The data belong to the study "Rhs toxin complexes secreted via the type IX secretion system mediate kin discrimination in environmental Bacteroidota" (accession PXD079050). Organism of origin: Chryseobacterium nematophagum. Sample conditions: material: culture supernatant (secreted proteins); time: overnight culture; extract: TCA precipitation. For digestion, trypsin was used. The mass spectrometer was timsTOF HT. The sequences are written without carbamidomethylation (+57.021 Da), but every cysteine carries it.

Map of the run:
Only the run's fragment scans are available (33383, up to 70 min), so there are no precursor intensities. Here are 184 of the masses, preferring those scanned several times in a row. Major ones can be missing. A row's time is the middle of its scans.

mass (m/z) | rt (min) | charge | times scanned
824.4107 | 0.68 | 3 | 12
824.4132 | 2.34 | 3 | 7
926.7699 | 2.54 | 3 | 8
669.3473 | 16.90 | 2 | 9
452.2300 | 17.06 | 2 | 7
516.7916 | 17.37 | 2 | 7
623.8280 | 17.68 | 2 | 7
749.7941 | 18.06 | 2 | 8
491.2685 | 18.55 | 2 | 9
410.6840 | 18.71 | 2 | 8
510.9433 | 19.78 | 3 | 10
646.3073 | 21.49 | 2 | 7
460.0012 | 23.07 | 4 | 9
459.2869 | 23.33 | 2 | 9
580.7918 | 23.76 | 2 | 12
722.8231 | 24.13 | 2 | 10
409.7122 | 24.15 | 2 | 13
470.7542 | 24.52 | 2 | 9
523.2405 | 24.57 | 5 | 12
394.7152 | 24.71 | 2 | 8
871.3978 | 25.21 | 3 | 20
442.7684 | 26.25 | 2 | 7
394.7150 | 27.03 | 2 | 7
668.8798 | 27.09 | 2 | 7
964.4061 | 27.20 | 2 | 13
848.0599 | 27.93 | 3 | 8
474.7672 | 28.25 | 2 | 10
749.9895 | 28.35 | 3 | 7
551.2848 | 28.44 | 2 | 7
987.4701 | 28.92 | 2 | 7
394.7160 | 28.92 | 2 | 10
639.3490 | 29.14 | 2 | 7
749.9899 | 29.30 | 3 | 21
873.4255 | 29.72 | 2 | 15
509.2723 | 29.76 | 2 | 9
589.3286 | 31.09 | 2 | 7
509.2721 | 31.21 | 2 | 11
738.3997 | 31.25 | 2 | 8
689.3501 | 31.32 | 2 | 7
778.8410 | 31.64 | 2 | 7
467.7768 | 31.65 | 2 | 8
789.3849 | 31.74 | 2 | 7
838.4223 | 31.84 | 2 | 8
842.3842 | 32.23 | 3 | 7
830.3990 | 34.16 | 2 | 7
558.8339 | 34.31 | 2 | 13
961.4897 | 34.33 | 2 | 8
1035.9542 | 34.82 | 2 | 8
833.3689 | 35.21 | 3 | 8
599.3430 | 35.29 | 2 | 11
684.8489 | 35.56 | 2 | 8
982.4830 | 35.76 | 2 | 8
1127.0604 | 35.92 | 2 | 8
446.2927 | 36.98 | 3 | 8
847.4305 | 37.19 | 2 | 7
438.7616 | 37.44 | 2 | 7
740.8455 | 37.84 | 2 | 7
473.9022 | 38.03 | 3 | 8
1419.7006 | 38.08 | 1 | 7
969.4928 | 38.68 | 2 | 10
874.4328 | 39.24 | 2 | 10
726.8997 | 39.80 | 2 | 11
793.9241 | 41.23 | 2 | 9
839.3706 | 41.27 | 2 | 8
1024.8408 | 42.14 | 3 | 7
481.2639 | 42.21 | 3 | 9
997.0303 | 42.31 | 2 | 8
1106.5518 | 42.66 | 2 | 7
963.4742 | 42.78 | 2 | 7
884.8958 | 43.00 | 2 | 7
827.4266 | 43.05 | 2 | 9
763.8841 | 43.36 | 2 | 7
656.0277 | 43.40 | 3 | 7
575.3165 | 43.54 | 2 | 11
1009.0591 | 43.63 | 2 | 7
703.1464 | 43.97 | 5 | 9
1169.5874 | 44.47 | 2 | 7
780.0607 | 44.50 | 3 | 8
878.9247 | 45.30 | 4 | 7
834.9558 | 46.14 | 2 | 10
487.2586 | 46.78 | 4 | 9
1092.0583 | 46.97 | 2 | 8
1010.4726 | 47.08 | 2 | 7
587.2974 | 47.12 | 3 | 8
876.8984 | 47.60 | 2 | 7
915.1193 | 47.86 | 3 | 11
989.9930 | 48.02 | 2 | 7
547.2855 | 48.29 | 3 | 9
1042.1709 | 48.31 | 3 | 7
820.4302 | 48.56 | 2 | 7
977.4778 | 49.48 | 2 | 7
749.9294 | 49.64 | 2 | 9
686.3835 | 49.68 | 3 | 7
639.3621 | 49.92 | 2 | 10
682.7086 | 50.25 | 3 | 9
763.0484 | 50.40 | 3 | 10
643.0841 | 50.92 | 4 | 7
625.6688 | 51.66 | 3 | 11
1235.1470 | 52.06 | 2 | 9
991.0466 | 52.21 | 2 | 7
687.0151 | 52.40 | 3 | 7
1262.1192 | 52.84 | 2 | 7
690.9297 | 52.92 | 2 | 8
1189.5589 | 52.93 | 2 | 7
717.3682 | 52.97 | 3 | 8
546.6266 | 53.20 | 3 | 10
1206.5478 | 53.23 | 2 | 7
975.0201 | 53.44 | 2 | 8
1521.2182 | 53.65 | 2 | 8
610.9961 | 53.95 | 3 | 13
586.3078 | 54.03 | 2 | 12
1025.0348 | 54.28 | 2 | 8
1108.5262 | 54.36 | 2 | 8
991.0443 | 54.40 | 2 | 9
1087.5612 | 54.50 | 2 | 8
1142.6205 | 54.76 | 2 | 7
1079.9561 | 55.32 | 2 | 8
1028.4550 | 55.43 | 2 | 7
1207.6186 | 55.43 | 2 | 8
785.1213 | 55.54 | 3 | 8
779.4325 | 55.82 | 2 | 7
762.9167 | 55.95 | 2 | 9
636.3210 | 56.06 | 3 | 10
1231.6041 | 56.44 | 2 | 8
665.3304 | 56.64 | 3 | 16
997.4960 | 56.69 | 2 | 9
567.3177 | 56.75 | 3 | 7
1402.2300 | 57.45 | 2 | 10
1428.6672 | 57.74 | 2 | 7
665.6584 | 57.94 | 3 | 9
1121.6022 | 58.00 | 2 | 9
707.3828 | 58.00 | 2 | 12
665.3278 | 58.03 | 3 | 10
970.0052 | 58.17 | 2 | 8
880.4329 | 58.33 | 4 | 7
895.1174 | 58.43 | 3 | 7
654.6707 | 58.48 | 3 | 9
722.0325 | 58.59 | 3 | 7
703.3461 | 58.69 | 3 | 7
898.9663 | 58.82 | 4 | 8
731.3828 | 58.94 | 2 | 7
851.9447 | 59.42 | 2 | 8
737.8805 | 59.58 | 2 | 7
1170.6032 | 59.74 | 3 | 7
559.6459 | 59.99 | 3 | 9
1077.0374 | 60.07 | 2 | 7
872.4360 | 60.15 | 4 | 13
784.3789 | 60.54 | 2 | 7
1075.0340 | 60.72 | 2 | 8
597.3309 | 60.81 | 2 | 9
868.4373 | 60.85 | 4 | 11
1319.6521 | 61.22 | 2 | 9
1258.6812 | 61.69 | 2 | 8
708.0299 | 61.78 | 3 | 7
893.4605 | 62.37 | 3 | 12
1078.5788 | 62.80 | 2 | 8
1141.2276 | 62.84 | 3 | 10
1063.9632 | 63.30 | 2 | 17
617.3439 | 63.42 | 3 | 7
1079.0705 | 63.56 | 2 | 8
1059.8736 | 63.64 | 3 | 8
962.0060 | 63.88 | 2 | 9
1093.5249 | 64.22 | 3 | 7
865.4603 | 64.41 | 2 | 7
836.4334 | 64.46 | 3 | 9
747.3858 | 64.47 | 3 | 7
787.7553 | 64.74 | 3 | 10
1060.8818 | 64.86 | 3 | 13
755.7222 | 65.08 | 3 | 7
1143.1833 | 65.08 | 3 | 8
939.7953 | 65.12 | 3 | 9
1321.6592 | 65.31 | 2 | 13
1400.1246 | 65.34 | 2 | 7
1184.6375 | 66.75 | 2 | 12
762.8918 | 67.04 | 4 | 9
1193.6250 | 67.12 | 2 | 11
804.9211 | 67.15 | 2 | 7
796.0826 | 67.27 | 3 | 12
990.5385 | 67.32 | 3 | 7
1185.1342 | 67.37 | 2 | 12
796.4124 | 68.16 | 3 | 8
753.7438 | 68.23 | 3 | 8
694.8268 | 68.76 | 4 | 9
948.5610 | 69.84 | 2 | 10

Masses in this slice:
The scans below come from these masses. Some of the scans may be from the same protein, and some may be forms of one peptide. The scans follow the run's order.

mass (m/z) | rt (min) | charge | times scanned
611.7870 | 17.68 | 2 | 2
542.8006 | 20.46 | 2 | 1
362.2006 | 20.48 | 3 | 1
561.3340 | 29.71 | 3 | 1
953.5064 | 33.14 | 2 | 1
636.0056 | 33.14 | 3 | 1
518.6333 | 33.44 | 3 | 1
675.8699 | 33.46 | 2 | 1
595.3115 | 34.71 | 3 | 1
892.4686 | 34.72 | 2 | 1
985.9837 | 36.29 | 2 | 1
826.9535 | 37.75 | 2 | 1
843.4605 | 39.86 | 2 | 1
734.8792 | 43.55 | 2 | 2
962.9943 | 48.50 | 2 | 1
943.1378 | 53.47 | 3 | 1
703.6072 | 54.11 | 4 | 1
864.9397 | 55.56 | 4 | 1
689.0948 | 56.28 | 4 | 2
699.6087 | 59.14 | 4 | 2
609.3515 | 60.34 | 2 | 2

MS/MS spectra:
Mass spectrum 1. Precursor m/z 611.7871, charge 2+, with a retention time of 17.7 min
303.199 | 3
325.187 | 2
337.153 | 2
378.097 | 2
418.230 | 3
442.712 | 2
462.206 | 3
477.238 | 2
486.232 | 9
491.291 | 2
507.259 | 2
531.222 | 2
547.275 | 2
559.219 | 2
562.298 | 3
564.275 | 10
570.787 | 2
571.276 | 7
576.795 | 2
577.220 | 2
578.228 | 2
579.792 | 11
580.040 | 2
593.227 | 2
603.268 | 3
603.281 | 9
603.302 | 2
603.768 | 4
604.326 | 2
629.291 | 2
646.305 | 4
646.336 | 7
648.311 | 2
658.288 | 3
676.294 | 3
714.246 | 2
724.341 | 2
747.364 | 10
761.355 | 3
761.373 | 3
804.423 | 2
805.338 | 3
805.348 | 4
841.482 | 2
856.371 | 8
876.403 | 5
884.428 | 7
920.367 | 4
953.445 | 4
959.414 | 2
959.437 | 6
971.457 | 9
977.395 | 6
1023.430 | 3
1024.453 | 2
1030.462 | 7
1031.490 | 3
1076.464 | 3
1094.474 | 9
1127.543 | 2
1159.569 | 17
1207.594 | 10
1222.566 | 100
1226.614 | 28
Best match: KAM[Oxidation]DDVEDGVK, almost certain, 99%
From: S9 family peptidase (D1632_12775, A0A3M7L6X9)
Assignments: 303.199 -> y3, 418.230 -> y4, 462.206 -> b4, 547.275 -> y5, 559.219 -> b5-H2O, 577.220 -> b5, 603.268 -> precursor-NH3++, 603.768 -> precursor-NH3++ M+1, 646.336 -> y6, 658.288 -> b6-H2O, 676.294 -> b6, 761.373 -> y7, 805.338 -> b7, 856.371 -> b8-CH4SO, 876.403 -> y8, 920.367 -> b8, 959.437 -> y9-CH4SO, 977.395 -> b9, 1023.430 -> y9, 1076.464 -> b10, 1094.474 -> y10, 1222.566 -> precursor

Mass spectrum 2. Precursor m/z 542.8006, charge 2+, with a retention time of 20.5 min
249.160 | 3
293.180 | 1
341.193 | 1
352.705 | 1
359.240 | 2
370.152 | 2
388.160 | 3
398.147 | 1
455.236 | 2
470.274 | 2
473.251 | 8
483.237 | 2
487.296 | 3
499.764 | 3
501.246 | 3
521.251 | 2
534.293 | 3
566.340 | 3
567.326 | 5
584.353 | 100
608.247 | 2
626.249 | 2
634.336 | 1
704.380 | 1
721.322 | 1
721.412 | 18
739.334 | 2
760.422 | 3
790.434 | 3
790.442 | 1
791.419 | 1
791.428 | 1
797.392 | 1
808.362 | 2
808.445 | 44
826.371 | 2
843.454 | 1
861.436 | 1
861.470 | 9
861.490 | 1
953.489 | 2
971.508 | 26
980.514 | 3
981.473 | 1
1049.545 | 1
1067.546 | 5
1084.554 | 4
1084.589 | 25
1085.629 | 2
Best match: IYSHPQALR, almost certain, 99%
From: Bifunctional chorismate mutase/prephenate dehydratase (D1632_01555, A0A3M7LF21)
Assignments: 249.160 -> a2, 359.240 -> y3, 370.152 -> YSH-H2O internal, 388.160 -> YSH internal, 470.274 -> y4-NH3, 473.251 -> a4, 483.237 -> b4-H2O, 487.296 -> y4, 501.246 -> b4, 567.326 -> y5-NH3, 584.353 -> y5, 704.380 -> y6-NH3, 721.412 -> y6, 790.434 -> y7-H2O, 791.419 -> y7-NH3, 797.392 -> b7, 808.445 -> y7, 953.489 -> y8-H2O, 971.508 -> y8, 1084.589 -> precursor
Probable co-eluting peptide: SHTNGELSLK, 2+, precursor 543.29. Ions: 626.249 -> b6, 739.334 -> b7, 760.422 -> y7, 826.371 -> b8, 861.470 -> y8

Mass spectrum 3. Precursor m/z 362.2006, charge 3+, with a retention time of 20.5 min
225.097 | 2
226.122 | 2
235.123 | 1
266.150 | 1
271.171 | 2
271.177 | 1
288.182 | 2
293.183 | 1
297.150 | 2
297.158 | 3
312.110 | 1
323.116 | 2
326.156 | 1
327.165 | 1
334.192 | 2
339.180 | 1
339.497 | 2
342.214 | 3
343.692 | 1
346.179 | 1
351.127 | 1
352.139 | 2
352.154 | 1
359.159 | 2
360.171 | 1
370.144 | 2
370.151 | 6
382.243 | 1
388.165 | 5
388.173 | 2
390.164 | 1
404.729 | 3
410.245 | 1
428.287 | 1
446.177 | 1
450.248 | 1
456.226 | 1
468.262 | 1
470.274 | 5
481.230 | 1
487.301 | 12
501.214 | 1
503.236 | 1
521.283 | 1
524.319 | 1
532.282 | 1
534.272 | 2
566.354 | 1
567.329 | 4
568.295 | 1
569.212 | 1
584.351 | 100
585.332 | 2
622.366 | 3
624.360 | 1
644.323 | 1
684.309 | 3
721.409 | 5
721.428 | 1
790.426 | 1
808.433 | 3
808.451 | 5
The same neutral mass as scan 2, in a different charge state and at about the same time. Recurring here: scan 2's y4, y5, y6 and y7.
Best match: IYSHPQALR, almost certain, 99%
From: Bifunctional chorismate mutase/prephenate dehydratase (D1632_01555, A0A3M7LF21)
Assignments: 226.122 -> PQ internal, 271.177 -> y2-NH3, 297.158 -> PQA internal, 342.214 -> y3-NH3, 346.179 -> b3-H2O, 370.151 -> YSH-H2O internal, 388.165 -> YSH internal, 404.729 -> y7++, 410.245 -> PQAL internal, 470.274 -> y4-NH3, 487.301 -> y4, 567.329 -> y5-NH3, 584.351 -> y5, 721.409 -> y6, 790.426 -> y7-H2O, 808.451 -> y7

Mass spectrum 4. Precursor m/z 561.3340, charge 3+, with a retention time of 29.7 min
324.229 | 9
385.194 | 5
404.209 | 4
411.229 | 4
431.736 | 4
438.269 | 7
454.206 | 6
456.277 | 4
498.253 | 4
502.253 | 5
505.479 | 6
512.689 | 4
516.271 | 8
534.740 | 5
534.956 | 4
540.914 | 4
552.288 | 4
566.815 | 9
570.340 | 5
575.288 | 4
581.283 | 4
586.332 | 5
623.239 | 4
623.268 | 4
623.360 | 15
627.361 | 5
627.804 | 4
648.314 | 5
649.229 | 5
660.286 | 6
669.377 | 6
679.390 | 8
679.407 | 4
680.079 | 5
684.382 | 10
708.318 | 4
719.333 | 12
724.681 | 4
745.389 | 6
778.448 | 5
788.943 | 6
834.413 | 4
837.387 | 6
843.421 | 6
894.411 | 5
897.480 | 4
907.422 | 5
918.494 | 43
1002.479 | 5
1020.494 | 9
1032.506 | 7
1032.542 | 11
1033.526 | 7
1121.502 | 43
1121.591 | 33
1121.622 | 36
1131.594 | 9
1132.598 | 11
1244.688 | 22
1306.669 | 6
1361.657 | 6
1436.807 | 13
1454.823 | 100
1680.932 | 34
Best match: KVPLIVNPHGGPQGIR, almost certain, 98%
From: S9 family peptidase (D1632_12775, A0A3M7L6X9)
Assignments: 324.229 -> PLI internal, 411.229 -> y8++, 570.340 -> y5, 627.361 -> y6, 669.377 -> b13++, 679.390 -> y13++, 684.382 -> y7, 918.494 -> y9, 1032.542 -> y10, 1131.594 -> y11, 1132.598 -> y11 M+1, 1244.688 -> y12, 1454.823 -> y14

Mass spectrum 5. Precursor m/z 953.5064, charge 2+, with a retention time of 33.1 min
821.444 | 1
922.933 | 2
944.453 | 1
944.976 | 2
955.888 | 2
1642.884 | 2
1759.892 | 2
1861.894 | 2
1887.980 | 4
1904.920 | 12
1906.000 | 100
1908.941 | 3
Best match: TYYKDLQTDKYNLLK, about even, 60%
From: S9 family peptidase (D1632_12775, A0A3M7L6X9), if the peptide is right
Assignments: 821.444 -> y13++, 944.976 -> precursor-NH3++, 1759.892 -> b14, 1906.000 -> precursor

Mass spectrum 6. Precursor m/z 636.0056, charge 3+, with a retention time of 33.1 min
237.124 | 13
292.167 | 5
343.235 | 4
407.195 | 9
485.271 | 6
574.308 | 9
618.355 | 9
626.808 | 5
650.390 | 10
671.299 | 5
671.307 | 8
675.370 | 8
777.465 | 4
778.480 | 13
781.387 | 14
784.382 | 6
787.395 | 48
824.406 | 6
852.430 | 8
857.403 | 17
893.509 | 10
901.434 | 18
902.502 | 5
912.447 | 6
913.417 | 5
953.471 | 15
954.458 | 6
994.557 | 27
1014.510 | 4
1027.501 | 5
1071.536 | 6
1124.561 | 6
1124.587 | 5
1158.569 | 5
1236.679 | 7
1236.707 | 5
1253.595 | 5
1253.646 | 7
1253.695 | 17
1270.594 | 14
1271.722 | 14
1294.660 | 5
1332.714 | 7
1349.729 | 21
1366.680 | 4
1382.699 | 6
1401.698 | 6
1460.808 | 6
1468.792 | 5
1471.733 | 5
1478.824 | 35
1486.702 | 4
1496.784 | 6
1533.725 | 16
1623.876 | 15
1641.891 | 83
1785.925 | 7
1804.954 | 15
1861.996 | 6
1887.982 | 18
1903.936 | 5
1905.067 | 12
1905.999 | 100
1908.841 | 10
Best match: TYYKDLQTDKYNLLK, almost certain, 99%
From: S9 family peptidase (D1632_12775, A0A3M7L6X9)
Assignments: 237.124 -> a2, 407.195 -> YKD internal, 485.271 -> KDLQ internal, 618.355 -> y10++, 650.390 -> y5, 671.307 -> b5, 778.480 -> y6, 784.382 -> b6, 893.509 -> y7, 912.447 -> b7, 994.557 -> y8, 1332.714 -> y11-H2O, 1460.808 -> y12-H2O, 1478.824 -> y12, 1533.725 -> b12, 1623.876 -> y13-H2O, 1641.891 -> y13, 1804.954 -> y14, 1905.999 -> precursor

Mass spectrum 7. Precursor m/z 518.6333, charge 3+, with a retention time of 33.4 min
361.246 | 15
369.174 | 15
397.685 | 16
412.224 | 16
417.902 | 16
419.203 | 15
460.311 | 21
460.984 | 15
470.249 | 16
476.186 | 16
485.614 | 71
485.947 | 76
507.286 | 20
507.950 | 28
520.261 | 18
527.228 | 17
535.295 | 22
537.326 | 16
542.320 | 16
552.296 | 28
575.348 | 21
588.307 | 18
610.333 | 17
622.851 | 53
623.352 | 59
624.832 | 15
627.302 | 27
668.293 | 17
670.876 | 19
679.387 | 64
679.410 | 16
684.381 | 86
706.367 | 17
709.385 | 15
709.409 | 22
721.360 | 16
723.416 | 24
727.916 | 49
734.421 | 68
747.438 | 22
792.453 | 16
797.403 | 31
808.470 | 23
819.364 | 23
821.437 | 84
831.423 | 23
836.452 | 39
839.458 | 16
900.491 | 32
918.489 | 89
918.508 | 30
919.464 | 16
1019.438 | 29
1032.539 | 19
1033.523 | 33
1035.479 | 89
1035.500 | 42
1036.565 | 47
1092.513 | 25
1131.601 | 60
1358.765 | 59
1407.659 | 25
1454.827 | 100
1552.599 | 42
Relative to scan 4, the neutral mass is about 128.10 Da lighter. The peaks in common include scan 4's y7, y9, y10, y11, y13++ and y14.
Best match: VPLIVNPHGGPQGIR, almost certain, 99%
From: S9 family peptidase (D1632_12775, A0A3M7L6X9)
Assignments: 485.614 -> y14+++, 485.947 -> y14+++ M+1, 610.333 -> y6-NH3, 622.851 -> y12++, 623.352 -> y12++ M+1, 670.876 -> y13-NH3++, 679.387 -> y13++, 684.381 -> y7, 727.916 -> y14++, 821.437 -> y8, 918.489 -> y9, 1032.539 -> y10, 1131.601 -> y11, 1454.827 -> y14

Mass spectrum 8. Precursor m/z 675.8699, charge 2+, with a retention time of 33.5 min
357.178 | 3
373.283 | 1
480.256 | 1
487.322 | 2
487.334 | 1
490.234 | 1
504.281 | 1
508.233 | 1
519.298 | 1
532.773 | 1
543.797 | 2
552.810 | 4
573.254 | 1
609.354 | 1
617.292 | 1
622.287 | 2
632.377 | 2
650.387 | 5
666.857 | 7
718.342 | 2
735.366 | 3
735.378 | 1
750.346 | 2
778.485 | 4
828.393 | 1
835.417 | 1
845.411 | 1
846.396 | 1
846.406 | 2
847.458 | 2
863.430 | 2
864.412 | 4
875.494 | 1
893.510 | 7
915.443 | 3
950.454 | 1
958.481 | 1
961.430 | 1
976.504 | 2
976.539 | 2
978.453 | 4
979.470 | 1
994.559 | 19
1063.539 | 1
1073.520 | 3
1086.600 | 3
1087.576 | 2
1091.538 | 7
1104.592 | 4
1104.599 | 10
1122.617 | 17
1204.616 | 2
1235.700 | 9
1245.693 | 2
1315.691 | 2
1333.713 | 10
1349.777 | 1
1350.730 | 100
Against scan 6, this peptide measures about 555.27 Da lighter. Recurring here: scan 6's y5, y6, y7 and y8. Shifted by that mass: that scan's b7 to 357.178 (b3 here), b12 to 978.453 (b8 here).
Best match: DLQTDKYNLLK, almost certain, 99%
From: S9 family peptidase (D1632_12775, A0A3M7L6X9)
Assignments: 357.178 -> b3, 373.283 -> y3, 487.322 -> y4, 504.281 -> YNLL internal, 552.810 -> y9-H2O++, 573.254 -> b5, 609.354 -> y10-H2O++, 650.387 -> y5, 666.857 -> precursor-H2O++, 778.485 -> y6, 846.396 -> b7-H2O, 864.412 -> b7, 875.494 -> y7-H2O, 893.510 -> y7, 950.454 -> a8, 961.430 -> b8-NH3, 976.539 -> y8-H2O, 978.453 -> b8, 994.559 -> y8, 1063.539 -> a9, 1073.520 -> b9-H2O, 1091.538 -> b9, 1104.599 -> y9-H2O, 1122.617 -> y9, 1204.616 -> b10, 1235.700 -> y10, 1350.730 -> precursor

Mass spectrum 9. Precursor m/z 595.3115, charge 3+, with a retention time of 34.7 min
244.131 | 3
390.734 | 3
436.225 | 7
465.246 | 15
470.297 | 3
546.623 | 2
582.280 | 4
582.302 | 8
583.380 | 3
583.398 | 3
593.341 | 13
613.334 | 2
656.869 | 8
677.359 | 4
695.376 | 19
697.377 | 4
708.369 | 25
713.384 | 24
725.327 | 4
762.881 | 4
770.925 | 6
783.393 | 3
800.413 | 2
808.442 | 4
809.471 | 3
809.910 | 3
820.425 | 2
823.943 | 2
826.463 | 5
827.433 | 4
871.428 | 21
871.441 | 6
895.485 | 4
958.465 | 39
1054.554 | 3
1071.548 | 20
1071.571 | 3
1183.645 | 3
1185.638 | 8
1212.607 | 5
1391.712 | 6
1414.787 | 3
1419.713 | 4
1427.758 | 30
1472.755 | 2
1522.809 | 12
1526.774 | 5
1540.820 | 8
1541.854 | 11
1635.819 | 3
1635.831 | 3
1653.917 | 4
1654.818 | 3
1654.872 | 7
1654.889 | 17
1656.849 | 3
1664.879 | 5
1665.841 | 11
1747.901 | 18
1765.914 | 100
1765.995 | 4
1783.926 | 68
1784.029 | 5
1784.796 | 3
Best match: ENLDKLISYDKGNFK, almost certain, 99%
From: S9 family peptidase (D1632_12775, A0A3M7L6X9)
Assignments: 244.131 -> DK internal, 436.225 -> y7++, 465.246 -> y4, 470.297 -> LDKL internal, 593.341 -> y5, 656.869 -> y11++, 695.376 -> b6-H2O, 708.369 -> y6, 713.384 -> b6, 770.925 -> y13++, 826.463 -> b7, 871.428 -> y7, 895.485 -> b8-H2O, 958.465 -> y8, 1071.548 -> y9, 1427.758 -> y12, 1472.755 -> b13-H2O, 1654.872 -> y14, 1783.926 -> precursor

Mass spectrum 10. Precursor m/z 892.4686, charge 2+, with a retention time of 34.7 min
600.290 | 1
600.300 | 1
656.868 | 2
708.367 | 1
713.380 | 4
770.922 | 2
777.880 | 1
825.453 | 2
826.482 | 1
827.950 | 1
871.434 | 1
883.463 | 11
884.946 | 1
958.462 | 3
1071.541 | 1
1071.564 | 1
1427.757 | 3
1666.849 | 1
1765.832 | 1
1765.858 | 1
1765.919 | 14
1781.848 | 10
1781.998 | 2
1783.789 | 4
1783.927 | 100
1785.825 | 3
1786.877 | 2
The same neutral mass as scan 9, at another charge and at about the same time. Recurring here: scan 9's b7, y6, y7, y8, y9, y11++, y12 and y13++.
Best match: ENLDKLISYDKGNFK, almost certain, 99%
From: S9 family peptidase (D1632_12775, A0A3M7L6X9)
Assignments: 600.300 -> b5, 656.868 -> y11++, 708.367 -> y6, 713.380 -> b6, 770.922 -> y13++, 826.482 -> b7, 827.950 -> y14++, 871.434 -> y7, 883.463 -> precursor-H2O++, 958.462 -> y8, 1071.541 -> y9, 1427.757 -> y12, 1783.927 -> precursor

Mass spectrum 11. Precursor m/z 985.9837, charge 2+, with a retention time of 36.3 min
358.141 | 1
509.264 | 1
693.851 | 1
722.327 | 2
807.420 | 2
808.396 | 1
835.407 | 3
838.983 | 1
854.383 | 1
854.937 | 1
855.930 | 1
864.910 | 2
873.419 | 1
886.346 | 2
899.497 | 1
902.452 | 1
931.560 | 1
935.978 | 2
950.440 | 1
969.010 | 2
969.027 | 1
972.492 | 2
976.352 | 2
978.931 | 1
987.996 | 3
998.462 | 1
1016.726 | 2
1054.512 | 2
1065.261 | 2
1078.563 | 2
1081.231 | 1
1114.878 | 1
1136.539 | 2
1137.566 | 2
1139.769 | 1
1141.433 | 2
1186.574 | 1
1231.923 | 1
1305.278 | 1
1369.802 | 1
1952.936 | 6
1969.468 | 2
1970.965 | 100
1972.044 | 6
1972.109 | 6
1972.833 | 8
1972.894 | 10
Best match: GGNENIHLYAADIDGGNLK, highly likely, 90%
From: S9 family peptidase (D1632_12775, A0A3M7L6X9)
Assignments: 358.141 -> b4, 693.851 -> y13++, 722.327 -> b7, 807.420 -> y15++, 835.407 -> b8, 902.452 -> y9, 998.462 -> b9, 1136.539 -> y11, 1970.965 -> precursor

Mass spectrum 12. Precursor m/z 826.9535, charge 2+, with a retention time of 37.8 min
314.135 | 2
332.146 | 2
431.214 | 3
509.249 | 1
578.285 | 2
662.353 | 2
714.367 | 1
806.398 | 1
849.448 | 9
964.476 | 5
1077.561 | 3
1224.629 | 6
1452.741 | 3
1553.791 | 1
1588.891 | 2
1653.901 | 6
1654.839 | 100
Best match: LIKDTDFVIVTM[Oxidation]NK, about even, 60%
From: S9 family peptidase (D1632_12775, A0A3M7L6X9), if the peptide is right
Assignments: no ion series assigned
Probable co-eluting peptide: TTEVFLDPNKFSEK, 2+, precursor 827.92. Ions: 332.146 -> b3, 431.214 -> b4, 578.285 -> b5, 806.398 -> b7, 849.448 -> y7, 964.476 -> y8, 1077.561 -> y9, 1224.629 -> y10, 1452.741 -> y12, 1553.791 -> y13

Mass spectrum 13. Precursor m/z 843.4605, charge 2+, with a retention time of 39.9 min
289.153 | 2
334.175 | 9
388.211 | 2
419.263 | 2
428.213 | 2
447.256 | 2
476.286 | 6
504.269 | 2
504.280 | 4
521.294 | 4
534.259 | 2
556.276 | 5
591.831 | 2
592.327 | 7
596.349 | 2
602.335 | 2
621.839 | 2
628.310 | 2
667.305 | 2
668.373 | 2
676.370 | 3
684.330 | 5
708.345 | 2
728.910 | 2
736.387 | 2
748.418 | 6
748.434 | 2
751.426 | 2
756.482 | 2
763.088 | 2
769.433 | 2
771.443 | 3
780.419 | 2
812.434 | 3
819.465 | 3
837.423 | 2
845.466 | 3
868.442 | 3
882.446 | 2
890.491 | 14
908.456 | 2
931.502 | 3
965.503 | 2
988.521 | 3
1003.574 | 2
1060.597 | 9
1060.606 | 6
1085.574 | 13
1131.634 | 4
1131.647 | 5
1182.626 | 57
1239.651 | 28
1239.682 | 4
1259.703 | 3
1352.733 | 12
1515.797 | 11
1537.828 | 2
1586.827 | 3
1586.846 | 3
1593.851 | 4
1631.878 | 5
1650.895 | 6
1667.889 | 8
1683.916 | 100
Best match: VAYLGPPGSFTHLAAGK, almost certain, 99%
From: Bifunctional chorismate mutase/prephenate dehydratase (D1632_01555, A0A3M7LF21)
Assignments: 334.175 -> b3, 419.263 -> a4, 447.256 -> b4, 476.286 -> a5, 504.280 -> b5, 596.349 -> y6, 931.502 -> y9, 988.521 -> y10, 1085.574 -> y11, 1182.626 -> y12, 1239.651 -> y13, 1352.733 -> y14, 1515.797 -> y15, 1586.827 -> y16

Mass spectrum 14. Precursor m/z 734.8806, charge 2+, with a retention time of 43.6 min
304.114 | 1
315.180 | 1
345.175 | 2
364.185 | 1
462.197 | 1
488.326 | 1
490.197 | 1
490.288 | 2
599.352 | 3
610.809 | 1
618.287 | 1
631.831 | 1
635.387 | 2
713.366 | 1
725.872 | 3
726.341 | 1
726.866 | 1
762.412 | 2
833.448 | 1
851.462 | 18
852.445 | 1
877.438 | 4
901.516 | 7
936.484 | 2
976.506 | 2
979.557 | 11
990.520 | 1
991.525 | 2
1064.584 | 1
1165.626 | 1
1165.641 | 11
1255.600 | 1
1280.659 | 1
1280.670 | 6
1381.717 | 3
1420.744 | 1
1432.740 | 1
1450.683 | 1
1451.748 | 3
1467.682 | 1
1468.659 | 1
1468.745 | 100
Best match: STDWKDTFSIIR, almost certain, 99%
From: S9 family peptidase (D1632_12775, A0A3M7L6X9)
Assignments: 304.114 -> b3, 345.175 -> KDT internal, 462.197 -> a4, 488.326 -> y4, 490.197 -> b4, 490.288 -> y8++, 618.287 -> b5, 631.831 -> y10-H2O++, 635.387 -> y5, 725.872 -> precursor-H2O++, 833.448 -> y7-H2O, 851.462 -> y7, 979.557 -> y8, 1165.641 -> y9, 1280.659 -> y10, 1381.717 -> y11, 1468.745 -> precursor
Probable co-eluting peptide: ISYILDYPQNIK, 2+, precursor 733.90. Ions: 364.185 -> b3, 599.352 -> y5, 762.412 -> y6, 877.438 -> y7, 990.520 -> y8

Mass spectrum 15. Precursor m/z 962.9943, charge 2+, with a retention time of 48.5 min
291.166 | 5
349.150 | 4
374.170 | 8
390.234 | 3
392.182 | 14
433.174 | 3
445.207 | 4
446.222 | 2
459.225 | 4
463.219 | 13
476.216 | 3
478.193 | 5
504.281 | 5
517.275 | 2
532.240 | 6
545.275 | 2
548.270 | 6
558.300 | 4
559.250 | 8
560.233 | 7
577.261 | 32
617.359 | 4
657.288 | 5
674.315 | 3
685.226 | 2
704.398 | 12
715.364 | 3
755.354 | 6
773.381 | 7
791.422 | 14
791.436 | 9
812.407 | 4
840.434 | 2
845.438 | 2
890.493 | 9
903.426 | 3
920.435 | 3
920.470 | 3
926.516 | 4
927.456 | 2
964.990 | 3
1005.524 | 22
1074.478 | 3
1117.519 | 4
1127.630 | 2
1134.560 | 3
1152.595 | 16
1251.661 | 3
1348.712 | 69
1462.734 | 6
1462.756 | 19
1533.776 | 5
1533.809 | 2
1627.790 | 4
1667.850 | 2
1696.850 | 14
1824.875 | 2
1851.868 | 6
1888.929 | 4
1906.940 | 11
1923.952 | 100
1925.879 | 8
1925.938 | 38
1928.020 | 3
Best match: EVYANPVFDVSSINVSGK, almost certain, 99%
From: S9 family peptidase (D1632_12775, A0A3M7L6X9)
Assignments: 291.166 -> y3, 349.150 -> YAN internal, 374.170 -> b3-H2O, 390.234 -> y4, 392.182 -> b3, 445.207 -> b4-H2O, 459.225 -> PVFD internal, 463.219 -> b4, 504.281 -> y5, 559.250 -> b5-H2O, 560.233 -> b5-NH3, 577.261 -> b5, 617.359 -> y6, 657.288 -> b6-NH3, 674.315 -> b6, 704.398 -> y7, 773.381 -> b7, 791.422 -> y8, 840.434 -> y16-NH3++, 890.493 -> y9, 903.426 -> b8-NH3, 920.435 -> b8, 1005.524 -> y10, 1117.519 -> b10-NH3, 1134.560 -> b10, 1152.595 -> y11, 1251.661 -> y12, 1348.712 -> y13, 1462.756 -> y14, 1533.776 -> y15, 1696.850 -> y16

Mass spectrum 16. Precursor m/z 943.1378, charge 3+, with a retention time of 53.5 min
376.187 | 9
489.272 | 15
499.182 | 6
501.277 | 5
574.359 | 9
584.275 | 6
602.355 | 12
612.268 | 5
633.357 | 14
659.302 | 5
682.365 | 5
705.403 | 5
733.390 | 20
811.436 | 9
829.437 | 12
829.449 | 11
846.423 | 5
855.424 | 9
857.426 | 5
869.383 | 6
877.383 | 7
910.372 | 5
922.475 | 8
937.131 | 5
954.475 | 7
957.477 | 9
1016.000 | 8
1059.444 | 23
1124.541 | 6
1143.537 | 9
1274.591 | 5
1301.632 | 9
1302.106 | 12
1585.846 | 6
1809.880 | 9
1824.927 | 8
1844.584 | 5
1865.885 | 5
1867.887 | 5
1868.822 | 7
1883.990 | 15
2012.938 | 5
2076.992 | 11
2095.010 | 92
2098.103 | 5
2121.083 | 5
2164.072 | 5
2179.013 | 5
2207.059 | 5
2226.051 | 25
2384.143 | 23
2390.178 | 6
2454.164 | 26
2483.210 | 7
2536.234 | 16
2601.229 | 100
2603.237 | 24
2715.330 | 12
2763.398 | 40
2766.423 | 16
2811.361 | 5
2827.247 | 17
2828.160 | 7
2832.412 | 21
Best match: LLFDLMPQLKEEDM[Oxidation]AEM[Oxidation]KPIEFK, highly likely, 90%
From: S9 family peptidase (D1632_12775, A0A3M7L6X9)
Assignments: 376.187 -> LFD internal, 489.272 -> b4, 574.359 -> a5, 602.355 -> b5, 633.357 -> y5, 705.403 -> a6, 733.390 -> b6, 937.131 -> precursor-H2O+++, 2076.992 -> y17-H2O, 2095.010 -> y17, 2226.051 -> y18, 2454.164 -> y20, 2601.229 -> y21

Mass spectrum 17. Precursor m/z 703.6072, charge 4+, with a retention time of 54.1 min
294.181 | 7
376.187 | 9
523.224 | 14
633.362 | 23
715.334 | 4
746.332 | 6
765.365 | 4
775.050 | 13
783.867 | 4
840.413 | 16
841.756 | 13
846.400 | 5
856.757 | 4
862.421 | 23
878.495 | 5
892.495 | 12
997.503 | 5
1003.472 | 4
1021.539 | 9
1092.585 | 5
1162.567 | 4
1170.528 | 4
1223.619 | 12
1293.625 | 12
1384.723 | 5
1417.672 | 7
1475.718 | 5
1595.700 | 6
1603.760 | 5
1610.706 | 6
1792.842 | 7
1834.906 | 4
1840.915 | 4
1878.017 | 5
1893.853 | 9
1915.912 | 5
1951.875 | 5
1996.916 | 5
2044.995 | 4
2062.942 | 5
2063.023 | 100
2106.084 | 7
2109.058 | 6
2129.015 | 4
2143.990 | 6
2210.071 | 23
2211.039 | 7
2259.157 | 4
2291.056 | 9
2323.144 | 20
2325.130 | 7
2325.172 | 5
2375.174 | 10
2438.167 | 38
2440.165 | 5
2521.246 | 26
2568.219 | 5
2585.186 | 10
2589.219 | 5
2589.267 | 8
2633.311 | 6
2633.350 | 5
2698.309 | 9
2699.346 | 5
Compared with scan 16, the neutral mass is about 15.99 Da lighter. Recurring here: scan 16's y5. Shifted by that mass: scan 16's y18 to 2210.071, y20 to 2438.167.
Best match: LLFDLM[Oxidation]PQLKEEDMAEMKPIEFK, highly likely, 95%
From: S9 family peptidase (D1632_12775, A0A3M7L6X9)
Assignments: 294.181 -> y2, 376.187 -> LFD internal, 523.224 -> FDLM[Oxidation] internal, 633.362 -> y5, 775.050 -> y19+++, 862.421 -> y21+++, 892.495 -> y7, 1021.539 -> y8, 1092.585 -> y9, 1223.619 -> y10, 2044.995 -> y17-H2O, 2063.023 -> y17, 2210.071 -> y18, 2259.157 -> y19-CH4SO, 2323.144 -> y19, 2438.167 -> y20, 2521.246 -> y21-CH4SO, 2568.219 -> y21-NH3, 2698.309 -> y22

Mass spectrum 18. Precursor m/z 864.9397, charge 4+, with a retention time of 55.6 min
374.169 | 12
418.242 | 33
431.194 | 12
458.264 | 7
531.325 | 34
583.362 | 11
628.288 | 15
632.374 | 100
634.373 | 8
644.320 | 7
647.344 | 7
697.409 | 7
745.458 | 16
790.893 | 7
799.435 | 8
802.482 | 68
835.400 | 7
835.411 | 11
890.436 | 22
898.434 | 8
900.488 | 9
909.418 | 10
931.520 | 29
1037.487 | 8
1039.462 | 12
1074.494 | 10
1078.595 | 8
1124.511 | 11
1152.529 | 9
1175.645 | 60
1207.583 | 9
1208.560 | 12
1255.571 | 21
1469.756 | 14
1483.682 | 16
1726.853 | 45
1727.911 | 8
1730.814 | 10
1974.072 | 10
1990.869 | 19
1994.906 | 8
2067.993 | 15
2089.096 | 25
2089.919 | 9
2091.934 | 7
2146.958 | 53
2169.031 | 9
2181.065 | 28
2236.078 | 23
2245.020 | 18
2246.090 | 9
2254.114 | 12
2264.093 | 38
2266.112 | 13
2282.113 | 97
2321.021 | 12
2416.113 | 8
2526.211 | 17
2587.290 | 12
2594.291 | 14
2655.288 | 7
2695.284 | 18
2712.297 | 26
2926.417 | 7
Best match: GGNENIHLYAADIDGGNLKDLTPFEGITLGSVR, highly likely, 90%
From: S9 family peptidase (D1632_12775, A0A3M7L6X9)
Assignments: 374.169 -> PFE internal, 418.242 -> y4, 431.194 -> PFEG internal, 458.264 -> KDLT internal, 531.325 -> y5, 628.288 -> b12++, 632.374 -> y6, 745.458 -> y7, 802.482 -> y8, 835.400 -> b8, 931.520 -> y9, 1078.595 -> y10, 1175.645 -> y11, 1255.571 -> b12, 1483.682 -> b14, 1974.072 -> y19, 2067.993 -> b20, 2089.096 -> y20, 2181.065 -> b21, 2254.114 -> a22, 2264.093 -> b22-H2O, 2282.113 -> b22, 2526.211 -> b24, 2655.288 -> b25, 2695.284 -> b26-NH3, 2712.297 -> b26, 2926.417 -> b28

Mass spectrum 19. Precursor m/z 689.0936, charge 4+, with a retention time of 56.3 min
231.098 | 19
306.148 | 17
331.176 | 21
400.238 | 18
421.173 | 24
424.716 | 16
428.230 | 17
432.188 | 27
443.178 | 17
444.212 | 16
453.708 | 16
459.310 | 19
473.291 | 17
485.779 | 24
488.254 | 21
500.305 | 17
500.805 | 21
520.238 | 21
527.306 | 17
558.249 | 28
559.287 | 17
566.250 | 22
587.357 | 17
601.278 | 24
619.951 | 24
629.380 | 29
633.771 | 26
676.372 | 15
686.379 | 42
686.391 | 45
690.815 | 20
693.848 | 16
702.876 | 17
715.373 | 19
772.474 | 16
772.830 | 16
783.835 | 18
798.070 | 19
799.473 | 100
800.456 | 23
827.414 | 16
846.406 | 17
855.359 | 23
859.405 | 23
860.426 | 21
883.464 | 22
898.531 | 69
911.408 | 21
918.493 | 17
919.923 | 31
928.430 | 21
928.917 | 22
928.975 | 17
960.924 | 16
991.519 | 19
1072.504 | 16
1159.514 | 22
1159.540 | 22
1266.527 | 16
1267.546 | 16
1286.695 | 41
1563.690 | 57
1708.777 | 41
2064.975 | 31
Best match: KFPAELLVFQNSIEDCFTSVHSGK, highly likely, 90%
From: Bifunctional chorismate mutase/prephenate dehydratase (D1632_01555, A0A3M7LF21)
Assignments: 400.238 -> b7++, 428.230 -> y4, 444.212 -> NSIE internal, 633.771 -> y11++, 686.391 -> b6, 715.373 -> y7, 799.473 -> b7, 898.531 -> b8, 928.430 -> y16++, 1266.527 -> y11, 1563.690 -> y14-NH3, 1708.777 -> y15

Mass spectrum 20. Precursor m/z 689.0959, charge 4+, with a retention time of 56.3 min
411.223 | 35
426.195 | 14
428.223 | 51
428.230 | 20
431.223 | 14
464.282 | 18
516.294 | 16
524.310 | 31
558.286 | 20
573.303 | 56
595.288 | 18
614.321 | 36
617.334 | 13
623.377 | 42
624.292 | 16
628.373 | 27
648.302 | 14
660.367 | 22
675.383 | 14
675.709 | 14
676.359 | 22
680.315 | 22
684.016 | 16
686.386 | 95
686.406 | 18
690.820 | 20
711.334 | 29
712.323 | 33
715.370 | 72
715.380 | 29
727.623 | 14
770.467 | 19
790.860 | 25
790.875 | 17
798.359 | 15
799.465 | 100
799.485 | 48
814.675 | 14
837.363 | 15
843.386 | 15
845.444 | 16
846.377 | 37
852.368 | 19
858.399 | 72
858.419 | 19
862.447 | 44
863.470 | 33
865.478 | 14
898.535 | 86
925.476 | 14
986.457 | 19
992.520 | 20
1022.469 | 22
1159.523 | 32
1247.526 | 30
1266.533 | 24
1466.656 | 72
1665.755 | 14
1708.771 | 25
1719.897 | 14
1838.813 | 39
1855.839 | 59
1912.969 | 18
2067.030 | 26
Same precursor as scan 19 and at about the same time. Shared peaks include that scan's b6, b7, b8, y4, y7, y11 and y15.
Best match: KFPAELLVFQNSIEDCFTSVHSGK, almost certain, 99%
From: Bifunctional chorismate mutase/prephenate dehydratase (D1632_01555, A0A3M7LF21)
Assignments: 411.223 -> PAEL internal, 428.223 -> y4, 524.310 -> PAELL internal, 573.303 -> b5, 614.321 -> y6, 623.377 -> PAELLV internal, 686.386 -> b6, 715.370 -> y7, 790.860 -> y14++, 799.465 -> b7, 846.377 -> y15-NH3++, 862.447 -> y8, 898.535 -> b8, 1022.469 -> y9, 1266.533 -> y11, 1466.656 -> y13, 1708.771 -> y15, 1838.813 -> y16-NH3, 1855.839 -> y16

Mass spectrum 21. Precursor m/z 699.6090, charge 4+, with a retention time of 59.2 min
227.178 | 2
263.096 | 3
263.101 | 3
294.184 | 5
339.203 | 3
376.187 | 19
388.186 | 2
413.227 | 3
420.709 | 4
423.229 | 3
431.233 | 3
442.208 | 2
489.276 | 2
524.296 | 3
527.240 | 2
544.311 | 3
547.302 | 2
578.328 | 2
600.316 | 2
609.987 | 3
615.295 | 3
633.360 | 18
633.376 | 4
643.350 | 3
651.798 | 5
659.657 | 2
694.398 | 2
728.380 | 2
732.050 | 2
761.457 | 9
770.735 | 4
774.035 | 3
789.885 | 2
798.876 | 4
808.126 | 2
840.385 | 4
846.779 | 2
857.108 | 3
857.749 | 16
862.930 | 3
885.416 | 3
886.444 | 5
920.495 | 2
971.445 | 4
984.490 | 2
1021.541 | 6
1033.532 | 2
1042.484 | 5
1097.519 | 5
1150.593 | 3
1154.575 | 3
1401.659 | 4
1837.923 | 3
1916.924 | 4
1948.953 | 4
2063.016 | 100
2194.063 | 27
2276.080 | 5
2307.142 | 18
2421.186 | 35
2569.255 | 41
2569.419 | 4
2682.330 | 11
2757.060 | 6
Compared with scan 17, the neutral mass is about 15.99 Da lighter. Recurring here: that scan's y2, y5, y8 and y17. Moved by the same mass: that scan's y18 to 2194.063, y19 to 2307.142, y22 to 2682.330.
Best match: LLFDLMPQLKEEDMAEMKPIEFK, almost certain, 99%
From: S9 family peptidase (D1632_12775, A0A3M7L6X9)
Assignments: 227.178 -> b2, 263.101 -> FD internal, 294.184 -> y2, 339.203 -> PQL internal, 376.187 -> LFD internal, 423.229 -> y3, 489.276 -> b4, 633.360 -> y5, 761.457 -> y6, 798.876 -> y13++, 862.930 -> y14++, 1021.541 -> y8, 1097.519 -> y18++, 1837.923 -> y15, 1948.953 -> y16-NH3, 2063.016 -> y17, 2194.063 -> y18, 2307.142 -> y19, 2569.255 -> y21, 2682.330 -> y22

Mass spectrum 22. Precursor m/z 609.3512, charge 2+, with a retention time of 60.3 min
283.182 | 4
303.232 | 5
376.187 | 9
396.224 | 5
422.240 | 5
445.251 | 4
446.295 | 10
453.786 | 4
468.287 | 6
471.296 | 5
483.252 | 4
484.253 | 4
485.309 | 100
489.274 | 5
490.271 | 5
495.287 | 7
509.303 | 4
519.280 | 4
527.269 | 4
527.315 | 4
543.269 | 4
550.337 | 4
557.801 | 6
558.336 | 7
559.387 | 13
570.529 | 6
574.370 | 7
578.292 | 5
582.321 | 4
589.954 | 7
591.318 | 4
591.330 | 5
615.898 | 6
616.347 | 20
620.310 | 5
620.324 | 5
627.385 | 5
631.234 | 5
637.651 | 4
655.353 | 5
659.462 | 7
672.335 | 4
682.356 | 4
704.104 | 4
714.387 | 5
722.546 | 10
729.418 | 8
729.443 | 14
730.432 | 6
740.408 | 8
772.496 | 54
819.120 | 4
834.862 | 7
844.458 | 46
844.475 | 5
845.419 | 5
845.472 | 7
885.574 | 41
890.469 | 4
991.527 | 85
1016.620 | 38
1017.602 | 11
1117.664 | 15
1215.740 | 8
Against scan 21, this peptide measures about 1577.72 Da lighter. Shared peaks include scan 21's b4. Shifted by that mass: scan 21's y17 to 485.309 (y4 here), y18 to 616.347 (y5 here), y21 to 991.527 (y8 here).
Best match: LLFDLMPQLK, almost certain, 99%
From: S9 family peptidase (D1632_12775, A0A3M7L6X9)
Assignments: 376.187 -> LFD internal, 468.287 -> y4-NH3, 485.309 -> y4, 489.274 -> b4, 616.347 -> y5, 729.443 -> y6, 844.458 -> y7, 991.527 -> y8
Probable co-eluting peptide: VTMLNVLSVLK, 2+, precursor 608.87. Ions: 445.251 -> b4, 446.295 -> y4, 772.496 -> y7, 885.574 -> y8, 1016.620 -> y9, 1117.664 -> y10

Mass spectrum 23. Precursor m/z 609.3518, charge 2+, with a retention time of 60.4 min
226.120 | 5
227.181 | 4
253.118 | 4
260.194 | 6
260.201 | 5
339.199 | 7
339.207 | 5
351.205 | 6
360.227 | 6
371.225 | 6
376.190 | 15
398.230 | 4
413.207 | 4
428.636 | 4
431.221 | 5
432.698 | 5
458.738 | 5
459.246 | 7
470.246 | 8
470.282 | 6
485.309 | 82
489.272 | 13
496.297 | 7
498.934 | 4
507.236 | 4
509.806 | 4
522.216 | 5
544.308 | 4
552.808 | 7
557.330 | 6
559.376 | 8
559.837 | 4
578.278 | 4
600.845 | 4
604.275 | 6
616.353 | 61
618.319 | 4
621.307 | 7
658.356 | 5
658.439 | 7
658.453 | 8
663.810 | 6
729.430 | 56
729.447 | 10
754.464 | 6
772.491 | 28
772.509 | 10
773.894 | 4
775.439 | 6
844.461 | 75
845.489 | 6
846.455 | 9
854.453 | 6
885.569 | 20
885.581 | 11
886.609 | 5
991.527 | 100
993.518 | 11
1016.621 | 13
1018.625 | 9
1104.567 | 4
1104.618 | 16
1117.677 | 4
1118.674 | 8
Same precursor as scan 22 and at about the same time. The peaks in common include that scan's b4, y4, y5, y6, y7 and y8.
Best match: LLFDLMPQLK, almost certain, 99%
From: S9 family peptidase (D1632_12775, A0A3M7L6X9)
Assignments: 226.120 -> PQ internal, 260.194 -> y2, 371.225 -> y3-NH3, 376.190 -> LFD internal, 470.246 -> LMPQ internal, 485.309 -> y4, 489.272 -> b4, 552.808 -> y9++, 600.845 -> precursor-NH3++, 616.353 -> y5, 729.430 -> y6, 844.461 -> y7, 991.527 -> y8, 1104.618 -> y9
Probable co-eluting peptide: VTMLNVLSVLK, 2+, precursor 608.87. Ions: 658.356 -> b6, 658.453 -> y6, 772.491 -> y7, 885.581 -> y8, 1016.621 -> y9

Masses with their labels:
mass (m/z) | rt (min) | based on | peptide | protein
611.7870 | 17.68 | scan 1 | KAM[Oxidation]DDVEDGVK | S9 family peptidase (A0A3M7L6X9)
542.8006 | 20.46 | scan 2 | IYSHPQALR | Bifunctional chorismate mutase/prephenate dehydratase (A0A3M7LF21)
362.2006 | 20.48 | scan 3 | IYSHPQALR | Bifunctional chorismate mutase/prephenate dehydratase (A0A3M7LF21)
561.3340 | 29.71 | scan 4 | KVPLIVNPHGGPQGIR | S9 family peptidase (A0A3M7L6X9)
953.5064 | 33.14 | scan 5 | TYYKDLQTDKYNLLK (uncertain) | S9 family peptidase (A0A3M7L6X9), if the peptide is right
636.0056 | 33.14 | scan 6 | TYYKDLQTDKYNLLK | S9 family peptidase (A0A3M7L6X9)
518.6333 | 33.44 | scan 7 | VPLIVNPHGGPQGIR | S9 family peptidase (A0A3M7L6X9)
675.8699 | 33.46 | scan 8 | DLQTDKYNLLK | S9 family peptidase (A0A3M7L6X9)
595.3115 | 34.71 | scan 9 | ENLDKLISYDKGNFK | S9 family peptidase (A0A3M7L6X9)
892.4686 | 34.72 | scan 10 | ENLDKLISYDKGNFK | S9 family peptidase (A0A3M7L6X9)
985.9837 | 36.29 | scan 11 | GGNENIHLYAADIDGGNLK | S9 family peptidase (A0A3M7L6X9)
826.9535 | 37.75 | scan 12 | LIKDTDFVIVTM[Oxidation]NK (uncertain) | S9 family peptidase (A0A3M7L6X9), if the peptide is right
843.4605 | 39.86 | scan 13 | VAYLGPPGSFTHLAAGK | Bifunctional chorismate mutase/prephenate dehydratase (A0A3M7LF21)
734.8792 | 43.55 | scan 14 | STDWKDTFSIIR | S9 family peptidase (A0A3M7L6X9)
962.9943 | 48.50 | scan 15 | EVYANPVFDVSSINVSGK | S9 family peptidase (A0A3M7L6X9)
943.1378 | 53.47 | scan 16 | LLFDLMPQLKEEDM[Oxidation]AEM[Oxidation]KPIEFK | S9 family peptidase (A0A3M7L6X9)
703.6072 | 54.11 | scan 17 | LLFDLM[Oxidation]PQLKEEDMAEMKPIEFK | S9 family peptidase (A0A3M7L6X9)
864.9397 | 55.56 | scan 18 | GGNENIHLYAADIDGGNLKDLTPFEGITLGSVR | S9 family peptidase (A0A3M7L6X9)
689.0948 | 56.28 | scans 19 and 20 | KFPAELLVFQNSIEDCFTSVHSGK | Bifunctional chorismate mutase/prephenate dehydratase (A0A3M7LF21)
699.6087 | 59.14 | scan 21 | LLFDLMPQLKEEDMAEMKPIEFK | S9 family peptidase (A0A3M7L6X9)
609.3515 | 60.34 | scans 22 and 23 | LLFDLMPQLK | S9 family peptidase (A0A3M7L6X9)

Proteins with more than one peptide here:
- Scans 1, 4, 6, 7, 8, 9, 10, 11, 14, 15, 16, 17, 18, 21, 22 and 23: 12 peptides of S9 family peptidase (D1632_12775, A0A3M7L6X9). These scans cover residues 41-55, 131-163, 233-259, 296-313, 391-413, 435-450 and 495-505 of its 668 residues. Scans 5 and 12 may belong here too.
- Scans 2, 3, 13, 19 and 20: 3 peptides of Bifunctional chorismate mutase/prephenate dehydratase (D1632_01555, A0A3M7LF21). These scans cover residues 39-79 and 134-142 of its 216 residues.